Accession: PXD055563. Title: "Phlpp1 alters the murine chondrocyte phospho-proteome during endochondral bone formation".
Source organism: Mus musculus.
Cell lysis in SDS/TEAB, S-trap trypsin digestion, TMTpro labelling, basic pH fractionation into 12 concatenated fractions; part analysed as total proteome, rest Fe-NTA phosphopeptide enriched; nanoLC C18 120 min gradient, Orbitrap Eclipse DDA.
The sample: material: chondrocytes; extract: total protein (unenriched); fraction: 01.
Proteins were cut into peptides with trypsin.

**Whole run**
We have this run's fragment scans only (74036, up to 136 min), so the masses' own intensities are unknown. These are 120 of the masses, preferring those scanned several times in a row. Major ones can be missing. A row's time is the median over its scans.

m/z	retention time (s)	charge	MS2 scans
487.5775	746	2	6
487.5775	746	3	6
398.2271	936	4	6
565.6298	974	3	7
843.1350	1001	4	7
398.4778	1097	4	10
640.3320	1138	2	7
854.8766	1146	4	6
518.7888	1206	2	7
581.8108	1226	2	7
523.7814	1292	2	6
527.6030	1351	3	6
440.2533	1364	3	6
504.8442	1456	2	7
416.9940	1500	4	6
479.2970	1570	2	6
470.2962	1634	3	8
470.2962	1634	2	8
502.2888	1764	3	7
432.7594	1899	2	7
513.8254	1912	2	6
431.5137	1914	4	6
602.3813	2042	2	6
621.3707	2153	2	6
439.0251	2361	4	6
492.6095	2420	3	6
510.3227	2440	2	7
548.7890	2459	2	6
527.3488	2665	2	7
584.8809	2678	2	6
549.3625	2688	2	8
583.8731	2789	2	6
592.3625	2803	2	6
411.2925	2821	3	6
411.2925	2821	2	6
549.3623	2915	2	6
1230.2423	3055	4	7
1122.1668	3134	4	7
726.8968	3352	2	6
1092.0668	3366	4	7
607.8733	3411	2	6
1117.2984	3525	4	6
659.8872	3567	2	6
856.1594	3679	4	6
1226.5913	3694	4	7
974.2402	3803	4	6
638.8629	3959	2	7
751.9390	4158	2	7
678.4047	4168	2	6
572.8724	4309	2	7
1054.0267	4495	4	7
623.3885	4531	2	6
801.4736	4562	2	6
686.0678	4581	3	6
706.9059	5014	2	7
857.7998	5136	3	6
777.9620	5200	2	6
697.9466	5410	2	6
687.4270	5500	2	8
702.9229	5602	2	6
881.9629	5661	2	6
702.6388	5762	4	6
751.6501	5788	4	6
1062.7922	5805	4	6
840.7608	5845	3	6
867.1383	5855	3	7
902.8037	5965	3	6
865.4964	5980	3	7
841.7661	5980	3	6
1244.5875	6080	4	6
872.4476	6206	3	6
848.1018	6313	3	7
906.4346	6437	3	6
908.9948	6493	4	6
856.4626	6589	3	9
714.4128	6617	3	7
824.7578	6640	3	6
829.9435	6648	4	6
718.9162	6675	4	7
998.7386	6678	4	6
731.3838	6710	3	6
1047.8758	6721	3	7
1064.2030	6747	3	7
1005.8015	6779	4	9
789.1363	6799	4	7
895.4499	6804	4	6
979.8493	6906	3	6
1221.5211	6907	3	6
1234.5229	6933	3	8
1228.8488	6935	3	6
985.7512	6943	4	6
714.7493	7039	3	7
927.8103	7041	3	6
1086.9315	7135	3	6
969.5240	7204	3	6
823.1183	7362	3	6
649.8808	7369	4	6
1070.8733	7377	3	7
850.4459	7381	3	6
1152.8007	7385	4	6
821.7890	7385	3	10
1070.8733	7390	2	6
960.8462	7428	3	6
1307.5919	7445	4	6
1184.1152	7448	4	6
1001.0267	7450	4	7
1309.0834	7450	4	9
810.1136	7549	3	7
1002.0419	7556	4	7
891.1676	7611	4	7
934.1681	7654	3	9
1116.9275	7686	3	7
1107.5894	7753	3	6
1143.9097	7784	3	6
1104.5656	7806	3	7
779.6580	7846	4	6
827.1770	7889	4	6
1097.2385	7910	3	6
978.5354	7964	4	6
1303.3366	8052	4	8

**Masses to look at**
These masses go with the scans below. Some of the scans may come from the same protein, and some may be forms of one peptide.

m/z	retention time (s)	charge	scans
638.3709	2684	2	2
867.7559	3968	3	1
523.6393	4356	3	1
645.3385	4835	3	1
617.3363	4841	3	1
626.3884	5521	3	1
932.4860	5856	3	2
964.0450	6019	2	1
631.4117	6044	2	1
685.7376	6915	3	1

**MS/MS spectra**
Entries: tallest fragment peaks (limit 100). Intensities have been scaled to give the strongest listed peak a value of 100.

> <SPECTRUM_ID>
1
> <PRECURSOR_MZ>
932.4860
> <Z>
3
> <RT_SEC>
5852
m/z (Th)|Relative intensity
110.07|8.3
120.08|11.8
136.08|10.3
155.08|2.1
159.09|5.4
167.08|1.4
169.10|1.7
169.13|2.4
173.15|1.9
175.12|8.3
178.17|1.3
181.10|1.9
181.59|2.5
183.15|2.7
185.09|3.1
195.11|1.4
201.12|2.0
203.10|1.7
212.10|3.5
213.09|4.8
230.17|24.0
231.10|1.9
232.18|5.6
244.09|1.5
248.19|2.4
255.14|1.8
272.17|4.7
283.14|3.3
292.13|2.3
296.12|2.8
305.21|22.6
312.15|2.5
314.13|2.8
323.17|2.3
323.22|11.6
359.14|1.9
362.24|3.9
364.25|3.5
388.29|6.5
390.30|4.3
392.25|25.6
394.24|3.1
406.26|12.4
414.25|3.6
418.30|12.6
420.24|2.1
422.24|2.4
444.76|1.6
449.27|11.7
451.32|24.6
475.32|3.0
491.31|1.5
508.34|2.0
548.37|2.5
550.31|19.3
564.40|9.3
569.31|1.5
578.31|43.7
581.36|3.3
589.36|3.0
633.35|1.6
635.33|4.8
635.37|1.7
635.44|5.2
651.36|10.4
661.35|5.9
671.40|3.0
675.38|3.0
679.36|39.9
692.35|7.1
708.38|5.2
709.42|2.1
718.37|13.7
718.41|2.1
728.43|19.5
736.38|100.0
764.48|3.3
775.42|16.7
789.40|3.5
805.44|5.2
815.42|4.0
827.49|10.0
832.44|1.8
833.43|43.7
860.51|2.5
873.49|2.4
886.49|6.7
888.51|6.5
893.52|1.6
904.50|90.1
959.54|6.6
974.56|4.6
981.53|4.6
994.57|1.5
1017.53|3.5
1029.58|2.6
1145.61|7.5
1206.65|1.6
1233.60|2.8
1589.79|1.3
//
Putative IDs:
1. (tmtpro)-IGNEGLAADLTDDPDTEEALK(tmtpro)	90%
What each peak is: 451.32 = y1, 564.40 = y2, 635.44 = y3, 764.48 = y4, 893.52 = y5, 994.57 = y6, 1206.65 = y8, 661.35 = y9++, 418.30 = b1, 475.32 = b2, 589.36 = b3, 718.41 = b4, 775.42 = b5, 888.51 = b6, 959.54 = b7, 1145.61 = b9, 1589.79 = b13, 390.30 = a1, 860.51 = a6, 305.21 = whole tag

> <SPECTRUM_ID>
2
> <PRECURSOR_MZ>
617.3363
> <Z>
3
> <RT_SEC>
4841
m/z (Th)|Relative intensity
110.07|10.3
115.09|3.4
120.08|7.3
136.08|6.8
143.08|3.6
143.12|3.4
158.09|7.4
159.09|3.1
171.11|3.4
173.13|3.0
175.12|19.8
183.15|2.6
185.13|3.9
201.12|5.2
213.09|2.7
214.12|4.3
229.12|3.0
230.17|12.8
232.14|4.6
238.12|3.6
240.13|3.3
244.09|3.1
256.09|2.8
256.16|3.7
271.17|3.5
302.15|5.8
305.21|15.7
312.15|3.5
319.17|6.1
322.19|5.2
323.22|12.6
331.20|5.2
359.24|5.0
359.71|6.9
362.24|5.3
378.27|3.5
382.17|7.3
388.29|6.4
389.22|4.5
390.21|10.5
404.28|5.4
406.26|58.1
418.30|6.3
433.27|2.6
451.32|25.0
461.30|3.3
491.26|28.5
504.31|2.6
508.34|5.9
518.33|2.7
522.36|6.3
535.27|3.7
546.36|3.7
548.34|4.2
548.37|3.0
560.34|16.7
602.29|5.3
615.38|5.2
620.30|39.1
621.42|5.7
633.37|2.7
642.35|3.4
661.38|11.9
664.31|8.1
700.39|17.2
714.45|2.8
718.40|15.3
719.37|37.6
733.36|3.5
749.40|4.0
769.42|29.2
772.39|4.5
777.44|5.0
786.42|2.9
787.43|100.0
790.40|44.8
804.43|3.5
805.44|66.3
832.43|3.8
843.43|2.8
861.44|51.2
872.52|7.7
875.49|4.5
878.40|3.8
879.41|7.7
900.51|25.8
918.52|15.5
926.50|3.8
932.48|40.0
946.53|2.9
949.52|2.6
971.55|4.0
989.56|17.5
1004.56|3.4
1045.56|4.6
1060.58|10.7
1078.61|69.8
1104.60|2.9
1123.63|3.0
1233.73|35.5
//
Putative IDs:
1. (tmtpro)-TPGTGSLAAAVETASGR	99%
What each peak is: 175.12 = y1, 232.14 = y2, 319.17 = y3, 390.21 = y4, 491.26 = y5, 620.30 = y6, 719.37 = y7, 790.40 = y8, 861.44 = y9, 932.48 = y10, 1045.56 = y11, 406.26 = b1, 560.34 = b3, 661.38 = b4, 718.40 = b5, 805.44 = b6, 918.52 = b7, 989.56 = b8, 1060.58 = b9, 158.09 = y1-NH3, 302.15 = y3-NH3, 602.29 = y6-H2O, 772.39 = y8-H2O, 843.43 = y9-H2O, 700.39 = b5-H2O, 787.43 = b6-H2O, 900.51 = b7-H2O, 971.55 = b8-H2O, 378.27 = a1, 777.44 = a6, 115.09 = int(AA-CO), 143.08 = int(AA), 143.12 = int(AV-CO), 171.11 = int(AV), 173.13 = int(SL-CO), 185.13 = int(LA), 201.12 = int(SL), 214.12 = int(AAA), 229.12 = int(VE), 256.16 = int(LAA), 305.21 = whole tag

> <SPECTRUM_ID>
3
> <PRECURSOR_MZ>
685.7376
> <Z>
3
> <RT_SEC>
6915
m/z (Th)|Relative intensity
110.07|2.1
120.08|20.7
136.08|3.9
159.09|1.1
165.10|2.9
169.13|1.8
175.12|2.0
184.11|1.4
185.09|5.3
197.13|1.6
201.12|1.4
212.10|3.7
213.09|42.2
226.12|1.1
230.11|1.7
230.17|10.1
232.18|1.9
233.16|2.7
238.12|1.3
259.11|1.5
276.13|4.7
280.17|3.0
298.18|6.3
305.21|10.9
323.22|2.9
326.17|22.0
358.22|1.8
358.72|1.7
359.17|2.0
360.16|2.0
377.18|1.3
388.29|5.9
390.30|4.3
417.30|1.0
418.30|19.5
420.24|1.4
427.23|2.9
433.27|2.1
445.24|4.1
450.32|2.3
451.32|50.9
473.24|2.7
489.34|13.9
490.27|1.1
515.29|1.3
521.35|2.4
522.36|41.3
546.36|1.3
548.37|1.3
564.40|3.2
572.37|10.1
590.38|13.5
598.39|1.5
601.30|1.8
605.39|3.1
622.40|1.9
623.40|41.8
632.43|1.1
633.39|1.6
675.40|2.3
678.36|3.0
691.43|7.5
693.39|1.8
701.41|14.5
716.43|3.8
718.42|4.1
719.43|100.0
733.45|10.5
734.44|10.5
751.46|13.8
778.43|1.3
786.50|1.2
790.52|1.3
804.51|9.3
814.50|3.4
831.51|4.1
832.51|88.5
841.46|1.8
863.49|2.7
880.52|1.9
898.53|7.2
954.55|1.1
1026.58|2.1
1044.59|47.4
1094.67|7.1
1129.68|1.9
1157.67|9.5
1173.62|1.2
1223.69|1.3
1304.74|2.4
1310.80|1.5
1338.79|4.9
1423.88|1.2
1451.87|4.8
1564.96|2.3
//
Putative IDs:
1. (tmtpro)-LATELPDLFQTAK(tmtpro)	99%
What each peak is: 451.32 = y1, 522.36 = y2, 623.40 = y3, 751.46 = y4, 898.53 = y5, 1223.69 = y8, 418.30 = b1, 489.34 = b2, 590.38 = b3, 719.43 = b4, 832.51 = b5, 1044.59 = b7, 1157.67 = b8, 1304.74 = b9, 605.39 = y3-H2O, 733.45 = y4-H2O, 734.44 = y4-NH3, 880.52 = y5-H2O, 572.37 = b3-H2O, 701.41 = b4-H2O, 814.50 = b5-H2O, 1026.58 = b7-H2O, 390.30 = a1, 691.43 = a4, 804.51 = a5, 1129.68 = a8, 185.09 = int(PD-CO), 212.10 = int(QT-H2O), 213.09 = int(PD), 230.11 = int(QT), 276.13 = int(FQ), 326.17 = int(LPD), 359.17 = int(FQT-H2O), 377.18 = int(FQT), 473.24 = int(PDLF), 490.27 = int(LFQT), 601.30 = int(PDLFQ), 120.08 = Imm-F, 305.21 = whole tag

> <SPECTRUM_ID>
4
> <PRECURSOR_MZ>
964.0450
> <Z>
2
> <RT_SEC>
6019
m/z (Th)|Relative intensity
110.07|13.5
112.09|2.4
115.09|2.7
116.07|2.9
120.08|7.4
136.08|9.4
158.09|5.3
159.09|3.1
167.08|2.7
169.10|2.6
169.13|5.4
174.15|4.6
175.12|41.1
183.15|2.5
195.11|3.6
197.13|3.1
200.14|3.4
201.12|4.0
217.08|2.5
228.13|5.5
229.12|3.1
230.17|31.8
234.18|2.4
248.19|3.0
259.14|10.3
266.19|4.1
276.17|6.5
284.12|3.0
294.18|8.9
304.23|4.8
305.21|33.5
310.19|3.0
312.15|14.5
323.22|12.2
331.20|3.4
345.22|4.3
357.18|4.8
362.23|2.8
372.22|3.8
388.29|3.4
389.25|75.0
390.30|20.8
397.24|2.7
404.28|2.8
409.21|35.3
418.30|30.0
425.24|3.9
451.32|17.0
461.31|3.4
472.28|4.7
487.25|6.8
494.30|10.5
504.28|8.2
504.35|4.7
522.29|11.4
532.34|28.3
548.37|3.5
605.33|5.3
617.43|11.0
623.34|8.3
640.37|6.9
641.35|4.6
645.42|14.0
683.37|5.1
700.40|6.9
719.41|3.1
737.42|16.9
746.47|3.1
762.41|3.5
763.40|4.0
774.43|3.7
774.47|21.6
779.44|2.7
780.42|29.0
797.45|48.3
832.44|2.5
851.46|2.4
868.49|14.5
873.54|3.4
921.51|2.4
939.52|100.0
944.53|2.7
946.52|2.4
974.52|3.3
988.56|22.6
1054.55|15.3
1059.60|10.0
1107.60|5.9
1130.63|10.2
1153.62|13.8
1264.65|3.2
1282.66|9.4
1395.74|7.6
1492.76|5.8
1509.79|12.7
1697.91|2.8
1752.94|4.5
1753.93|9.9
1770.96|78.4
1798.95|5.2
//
Putative IDs:
1. (tmtpro)-LNIEVDAAPPVDLTR	99%
What each peak is: 175.12 = y1, 276.17 = y2, 389.25 = y3, 504.28 = y4, 700.40 = y6, 797.45 = y7, 868.49 = y8, 939.52 = y9, 1054.55 = y10, 1153.62 = y11, 1282.66 = y12, 1395.74 = y13, 1509.79 = y14, 418.30 = b1, 532.34 = b2, 645.42 = b3, 774.47 = b4, 873.54 = b5, 988.56 = b6, 1059.60 = b7, 1130.63 = b8, 158.09 = y1-NH3, 259.14 = y2-NH3, 372.22 = y3-NH3, 487.25 = y4-NH3, 683.37 = y6-NH3, 779.44 = y7-H2O, 780.42 = y7-NH3, 851.46 = y8-NH3, 921.51 = y9-H2O, 1264.65 = y12-H2O, 1492.76 = y14-NH3, 390.30 = a1, 504.35 = a2, 617.43 = a3, 746.47 = a4, 169.10 = int(AP), 169.13 = int(PV-CO), 195.11 = int(PP), 197.13 = int(PV), 200.14 = int(NI-CO), 201.12 = int(EV-CO), 228.13 = int(NI), 229.12 = int(EV), 294.18 = int(PPV), 312.15 = int(PVD), 357.18 = int(NIE), 409.21 = int(PPVD), 425.24 = int(PVDL), 522.29 = int(PPVDL), 623.34 = int(PPVDLT), 112.09 = Imm-R-NH3, 305.21 = whole tag

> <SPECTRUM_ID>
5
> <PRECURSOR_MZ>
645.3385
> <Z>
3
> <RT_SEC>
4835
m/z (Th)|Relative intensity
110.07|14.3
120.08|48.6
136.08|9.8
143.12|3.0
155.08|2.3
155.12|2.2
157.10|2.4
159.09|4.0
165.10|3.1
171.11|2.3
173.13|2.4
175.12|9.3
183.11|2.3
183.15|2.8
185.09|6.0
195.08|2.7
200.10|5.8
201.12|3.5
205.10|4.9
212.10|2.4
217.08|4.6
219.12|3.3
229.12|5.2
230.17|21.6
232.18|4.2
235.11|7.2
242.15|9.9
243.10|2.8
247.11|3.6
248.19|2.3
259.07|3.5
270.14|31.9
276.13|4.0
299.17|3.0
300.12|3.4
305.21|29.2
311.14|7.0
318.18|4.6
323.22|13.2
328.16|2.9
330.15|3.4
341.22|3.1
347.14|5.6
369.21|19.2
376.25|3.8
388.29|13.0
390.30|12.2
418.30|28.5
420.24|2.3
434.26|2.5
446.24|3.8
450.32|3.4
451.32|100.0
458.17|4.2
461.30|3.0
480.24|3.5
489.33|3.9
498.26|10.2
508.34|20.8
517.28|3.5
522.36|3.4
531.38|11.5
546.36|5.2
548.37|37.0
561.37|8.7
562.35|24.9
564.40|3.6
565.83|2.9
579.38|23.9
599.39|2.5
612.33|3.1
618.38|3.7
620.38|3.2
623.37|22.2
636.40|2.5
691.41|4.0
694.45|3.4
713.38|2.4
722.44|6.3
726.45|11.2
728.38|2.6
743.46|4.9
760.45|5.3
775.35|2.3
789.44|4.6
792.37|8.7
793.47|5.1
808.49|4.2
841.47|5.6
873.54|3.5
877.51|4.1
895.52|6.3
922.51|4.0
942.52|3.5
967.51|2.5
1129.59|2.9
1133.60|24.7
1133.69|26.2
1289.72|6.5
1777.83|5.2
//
Putative IDs:
1. FGIQAQM(ox)VTTDFQK(tmtpro)	99%
What each peak is: 451.32 = y1, 579.38 = y2, 726.45 = y3, 841.47 = y4, 942.52 = y5, 205.10 = b2, 318.18 = b3, 446.24 = b4, 517.28 = b5, 792.37 = b7, 561.37 = y2-H2O, 562.35 = y2-NH3, 728.38 = b7-CH4SO, 775.35 = b7-NH3, 299.17 = int(GIQ), 328.16 = int(QAQ), 347.14 = int(AQM(ox)), 120.08 = Imm-F, 305.21 = whole tag

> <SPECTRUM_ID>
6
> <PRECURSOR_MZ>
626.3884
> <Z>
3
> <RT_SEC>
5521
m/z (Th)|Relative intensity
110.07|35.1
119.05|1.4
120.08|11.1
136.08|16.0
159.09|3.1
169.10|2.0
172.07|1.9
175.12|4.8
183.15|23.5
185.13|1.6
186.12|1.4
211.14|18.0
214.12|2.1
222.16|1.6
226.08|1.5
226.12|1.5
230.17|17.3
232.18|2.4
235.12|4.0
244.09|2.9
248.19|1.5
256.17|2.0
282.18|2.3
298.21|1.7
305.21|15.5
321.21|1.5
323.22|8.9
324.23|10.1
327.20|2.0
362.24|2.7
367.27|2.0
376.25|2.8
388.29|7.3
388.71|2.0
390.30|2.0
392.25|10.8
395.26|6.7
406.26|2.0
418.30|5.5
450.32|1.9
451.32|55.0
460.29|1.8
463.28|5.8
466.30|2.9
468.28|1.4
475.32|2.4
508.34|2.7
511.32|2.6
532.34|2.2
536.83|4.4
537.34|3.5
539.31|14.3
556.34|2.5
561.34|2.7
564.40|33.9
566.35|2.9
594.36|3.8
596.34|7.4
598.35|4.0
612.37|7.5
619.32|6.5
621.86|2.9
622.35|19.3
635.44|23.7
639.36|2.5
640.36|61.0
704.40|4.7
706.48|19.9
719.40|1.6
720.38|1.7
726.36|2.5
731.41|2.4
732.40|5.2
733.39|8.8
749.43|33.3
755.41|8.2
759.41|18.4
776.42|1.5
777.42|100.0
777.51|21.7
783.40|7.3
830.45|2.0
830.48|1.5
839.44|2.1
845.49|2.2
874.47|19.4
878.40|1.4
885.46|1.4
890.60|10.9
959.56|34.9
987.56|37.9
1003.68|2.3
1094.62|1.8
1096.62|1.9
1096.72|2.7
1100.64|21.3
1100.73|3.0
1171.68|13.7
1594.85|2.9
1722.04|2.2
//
Putative IDs:
1. (tmtpro)-SFTHPLLAAALK(tmtpro)	99%
What each peak is: 451.32 = y1, 564.40 = y2, 635.44 = y3, 706.48 = y4, 777.51 = y5, 890.60 = y6, 1003.68 = y7, 1100.73 = y8, 392.25 = b1, 539.31 = b2, 640.36 = b3, 777.42 = b4, 874.47 = b5, 987.56 = b6, 1100.64 = b7, 1171.68 = b8, 621.86 = b9++, 622.35 = b3-H2O, 759.41 = b4-H2O, 511.32 = a2, 612.37 = a3, 749.43 = a4, 959.56 = a6, 183.15 = int(PL-CO), 185.13 = int(LA), 211.14 = int(PL), 214.12 = int(AAA), 235.12 = int(HP), 256.17 = int(LAA), 298.21 = int(LLA), 324.23 = int(PLL), 327.20 = int(LAAA), 395.26 = int(PLLA), 466.30 = int(PLLAA), 537.34 = int(PLLAAA), 110.07 = Imm-H, 120.08 = Imm-F, 305.21 = whole tag

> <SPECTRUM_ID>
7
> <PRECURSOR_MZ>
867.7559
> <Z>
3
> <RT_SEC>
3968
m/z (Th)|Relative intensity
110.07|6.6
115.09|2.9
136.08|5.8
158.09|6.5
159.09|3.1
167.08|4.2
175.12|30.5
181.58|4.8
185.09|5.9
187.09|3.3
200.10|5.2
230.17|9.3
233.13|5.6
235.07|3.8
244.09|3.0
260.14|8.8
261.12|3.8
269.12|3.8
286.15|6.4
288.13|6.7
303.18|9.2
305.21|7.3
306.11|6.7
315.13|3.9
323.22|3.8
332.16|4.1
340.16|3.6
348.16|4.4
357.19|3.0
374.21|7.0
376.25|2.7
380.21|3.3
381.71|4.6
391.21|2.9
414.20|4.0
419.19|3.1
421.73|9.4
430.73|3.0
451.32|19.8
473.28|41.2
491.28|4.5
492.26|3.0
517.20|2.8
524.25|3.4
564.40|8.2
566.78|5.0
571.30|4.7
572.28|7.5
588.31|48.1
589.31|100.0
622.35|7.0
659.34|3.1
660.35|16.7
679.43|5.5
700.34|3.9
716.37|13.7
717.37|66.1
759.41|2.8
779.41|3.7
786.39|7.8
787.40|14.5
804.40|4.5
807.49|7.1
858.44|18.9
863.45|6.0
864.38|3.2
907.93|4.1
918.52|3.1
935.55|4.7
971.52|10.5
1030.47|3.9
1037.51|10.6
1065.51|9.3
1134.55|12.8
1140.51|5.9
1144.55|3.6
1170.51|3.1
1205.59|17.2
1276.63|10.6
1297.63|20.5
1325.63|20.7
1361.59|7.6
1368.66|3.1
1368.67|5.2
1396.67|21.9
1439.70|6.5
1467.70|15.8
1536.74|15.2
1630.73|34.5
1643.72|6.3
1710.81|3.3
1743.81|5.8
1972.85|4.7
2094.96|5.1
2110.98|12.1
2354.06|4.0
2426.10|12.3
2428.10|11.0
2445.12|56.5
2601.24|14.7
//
Putative IDs:
1. (tmtpro)-ADRDESSPYAAM(diox)LAAQDVAQR	90%
What each peak is: 175.12 = y1, 303.18 = y2, 374.21 = y3, 473.28 = y4, 588.31 = y5, 716.37 = y6, 787.40 = y7, 858.44 = y8, 971.52 = y9, 1134.55 = y10, 1205.59 = y11, 1276.63 = y12, 1439.70 = y13, 1536.74 = y14, 1710.81 = y16, 2110.98 = y19, 376.25 = b1, 491.28 = b2, 381.71 = b4++, 1065.51 = b7, 1325.63 = b9, 1396.67 = b10, 1467.70 = b11, 1630.73 = b12, 1743.81 = b13, 907.93 = b14++, 158.09 = y1-NH3, 286.15 = y2-NH3, 357.19 = y3-NH3, 524.25 = b7-H2O++, 1144.55 = b8-H2O, 1037.51 = a7, 1297.63 = a9, 1368.67 = a10, 2601.24 = parent, 167.08 = int(SP-H2O), 185.09 = int(SP), 200.10 = int(AQ), 233.13 = int(PY-CO), 235.07 = int(AM(diox)), 244.09 = int(QD), 261.12 = int(PY), 306.11 = int(AAM(diox)), 315.13 = int(AQD), 332.16 = int(PYA), 348.16 = int(SPY), 414.20 = int(AQDV), 419.19 = int(SPYA), 136.08 = Imm-Y, 305.21 = whole tag

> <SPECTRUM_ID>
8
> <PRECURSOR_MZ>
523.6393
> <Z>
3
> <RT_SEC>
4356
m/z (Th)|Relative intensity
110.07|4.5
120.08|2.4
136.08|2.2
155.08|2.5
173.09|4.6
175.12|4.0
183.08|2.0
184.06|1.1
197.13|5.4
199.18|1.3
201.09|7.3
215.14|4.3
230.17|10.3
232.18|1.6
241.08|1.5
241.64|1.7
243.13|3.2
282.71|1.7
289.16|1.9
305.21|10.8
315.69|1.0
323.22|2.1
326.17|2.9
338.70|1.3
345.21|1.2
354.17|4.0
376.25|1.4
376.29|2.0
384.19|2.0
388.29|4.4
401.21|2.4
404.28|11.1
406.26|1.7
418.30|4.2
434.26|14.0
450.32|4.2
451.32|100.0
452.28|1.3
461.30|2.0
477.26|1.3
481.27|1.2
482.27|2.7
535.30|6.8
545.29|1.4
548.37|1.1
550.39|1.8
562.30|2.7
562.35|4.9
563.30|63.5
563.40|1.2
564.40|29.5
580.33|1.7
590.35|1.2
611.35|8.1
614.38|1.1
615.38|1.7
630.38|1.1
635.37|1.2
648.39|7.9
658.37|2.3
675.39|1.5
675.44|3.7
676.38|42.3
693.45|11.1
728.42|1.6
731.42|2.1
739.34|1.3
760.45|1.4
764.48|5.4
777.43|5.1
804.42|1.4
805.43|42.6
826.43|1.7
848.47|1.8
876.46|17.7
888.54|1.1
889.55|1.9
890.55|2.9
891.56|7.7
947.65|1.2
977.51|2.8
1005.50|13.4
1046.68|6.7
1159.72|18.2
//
Putative IDs:
1. (tmtpro)-EEIEAEIK(tmtpro)	99%
What each peak is: 451.32 = y1, 564.40 = y2, 282.71 = y2++, 693.45 = y3, 764.48 = y4, 434.26 = b1, 563.30 = b2, 676.38 = b3, 805.43 = b4, 876.46 = b5, 1005.50 = b6, 675.44 = y3-H2O, 545.29 = b2-H2O, 658.37 = b3-H2O, 406.26 = a1, 535.30 = a2, 648.39 = a3, 777.43 = a4, 848.47 = a5, 977.51 = a6, 173.09 = int(EA-CO), 183.08 = int(EA-H2O), 201.09 = int(EA), 215.14 = int(EI-CO), 243.13 = int(EI), 305.21 = whole tag

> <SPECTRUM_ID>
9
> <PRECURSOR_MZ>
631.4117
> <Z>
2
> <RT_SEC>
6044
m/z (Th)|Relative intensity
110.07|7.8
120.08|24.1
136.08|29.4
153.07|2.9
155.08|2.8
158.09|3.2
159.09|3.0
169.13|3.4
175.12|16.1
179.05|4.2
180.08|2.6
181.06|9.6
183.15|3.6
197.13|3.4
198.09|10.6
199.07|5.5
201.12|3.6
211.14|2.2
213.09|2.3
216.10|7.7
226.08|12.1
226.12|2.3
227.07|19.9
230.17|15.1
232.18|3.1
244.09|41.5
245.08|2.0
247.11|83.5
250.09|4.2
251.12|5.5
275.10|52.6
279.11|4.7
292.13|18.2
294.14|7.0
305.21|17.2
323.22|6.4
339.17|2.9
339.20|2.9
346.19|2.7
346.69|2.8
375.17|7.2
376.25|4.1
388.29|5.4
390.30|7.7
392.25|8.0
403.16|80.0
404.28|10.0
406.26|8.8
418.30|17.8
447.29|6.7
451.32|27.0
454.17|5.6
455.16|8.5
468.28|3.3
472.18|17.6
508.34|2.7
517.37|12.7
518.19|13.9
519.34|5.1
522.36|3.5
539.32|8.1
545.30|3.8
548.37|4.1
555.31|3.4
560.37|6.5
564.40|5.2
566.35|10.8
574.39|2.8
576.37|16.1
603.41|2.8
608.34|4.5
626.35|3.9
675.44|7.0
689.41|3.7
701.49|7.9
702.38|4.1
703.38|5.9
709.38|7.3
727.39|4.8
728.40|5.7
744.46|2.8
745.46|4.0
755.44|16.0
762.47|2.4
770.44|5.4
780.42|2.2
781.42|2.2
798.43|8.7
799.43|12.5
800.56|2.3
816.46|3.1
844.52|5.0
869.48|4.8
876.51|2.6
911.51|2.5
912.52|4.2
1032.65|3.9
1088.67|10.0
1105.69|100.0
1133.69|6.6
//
Putative IDs:
1. (tmtpro)-LVLAVSSLR	90%
What each peak is: 175.12 = y1, 745.46 = y7, 844.52 = y8, 418.30 = b1, 517.37 = b2, 701.49 = b4, 800.56 = b5, 158.09 = y1-NH3, 390.30 = a1, 305.21 = whole tag

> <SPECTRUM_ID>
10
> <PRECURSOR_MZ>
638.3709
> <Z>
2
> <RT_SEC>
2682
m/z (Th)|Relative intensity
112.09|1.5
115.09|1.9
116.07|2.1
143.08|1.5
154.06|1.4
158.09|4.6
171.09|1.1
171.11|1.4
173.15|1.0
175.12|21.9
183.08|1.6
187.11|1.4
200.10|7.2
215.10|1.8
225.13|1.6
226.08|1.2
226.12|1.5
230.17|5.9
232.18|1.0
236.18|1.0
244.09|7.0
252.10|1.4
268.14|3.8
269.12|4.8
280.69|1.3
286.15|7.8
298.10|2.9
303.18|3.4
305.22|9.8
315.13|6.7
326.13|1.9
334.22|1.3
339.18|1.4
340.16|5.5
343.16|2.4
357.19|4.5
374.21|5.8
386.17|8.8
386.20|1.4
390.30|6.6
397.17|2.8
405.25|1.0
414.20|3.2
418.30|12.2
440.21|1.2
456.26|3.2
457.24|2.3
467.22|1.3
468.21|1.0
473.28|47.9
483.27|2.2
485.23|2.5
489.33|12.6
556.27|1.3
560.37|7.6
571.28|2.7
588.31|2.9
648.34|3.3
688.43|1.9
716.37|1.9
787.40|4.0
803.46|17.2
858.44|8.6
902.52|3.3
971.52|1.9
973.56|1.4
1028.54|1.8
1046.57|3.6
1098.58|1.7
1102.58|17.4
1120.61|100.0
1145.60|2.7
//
Against scan 7, the neutral mass is about 1325.52 Da lighter. Shared peaks include scan 7's y1, y2, y3, y4, y5, y6, y7 and y8. Moved by the same mass: scan 7's b13 to 418.30 (b1 here).
Putative IDs:
1. (tmtpro)-LAAQDVAQR	99%
What each peak is: 175.12 = y1, 303.18 = y2, 374.21 = y3, 473.28 = y4, 588.31 = y5, 716.37 = y6, 787.40 = y7, 858.44 = y8, 418.30 = b1, 489.33 = b2, 560.37 = b3, 688.43 = b4, 803.46 = b5, 902.52 = b6, 973.56 = b7, 158.09 = y1-NH3, 286.15 = y2-NH3, 357.19 = y3-NH3, 456.26 = y4-NH3, 571.28 = y5-NH3, 390.30 = a1, 115.09 = int(AA-CO), 143.08 = int(AA), 171.11 = int(VA), 187.11 = int(DV-CO), 200.10 = int(AQ), 215.10 = int(DV), 244.09 = int(QD), 315.13 = int(AQD), 343.16 = int(QDV), 386.17 = int(AAQD), 414.20 = int(AQDV), 112.09 = Imm-R-NH3, 305.22 = whole tag

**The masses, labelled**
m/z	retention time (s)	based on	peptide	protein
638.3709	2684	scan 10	(tmtpro)-LAAQDVAQR	Rps14
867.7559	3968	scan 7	(tmtpro)-ADRDESSPYAAM(diox)LAAQDVAQR	Rps14
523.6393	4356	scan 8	(tmtpro)-EEIEAEIK(tmtpro)	Psmd9
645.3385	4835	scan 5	FGIQAQM(ox)VTTDFQK(tmtpro)	Psmb3
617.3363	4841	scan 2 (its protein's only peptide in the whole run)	(tmtpro)-TPGTGSLAAAVETASGR	Pdxp (rests on one peptide)
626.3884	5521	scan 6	(tmtpro)-SFTHPLLAAALK(tmtpro)	Tbl2
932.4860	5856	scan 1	(tmtpro)-IGNEGLAADLTDDPDTEEALK(tmtpro)	Strn3
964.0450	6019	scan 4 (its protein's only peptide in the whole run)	(tmtpro)-LNIEVDAAPPVDLTR	Krt32 (or a close relative), a contaminant (rests on one peptide)
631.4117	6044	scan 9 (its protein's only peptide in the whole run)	(tmtpro)-LVLAVSSLR	Parp12 (rests on one peptide)
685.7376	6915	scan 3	(tmtpro)-LATELPDLFQTAK(tmtpro)	Tjp2

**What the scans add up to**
- Scans 7 and 10: 2 peptides of Small ribosomal subunit protein uS11 (Rps14, P62264). These scans cover residues 64-84 of its 151 residues.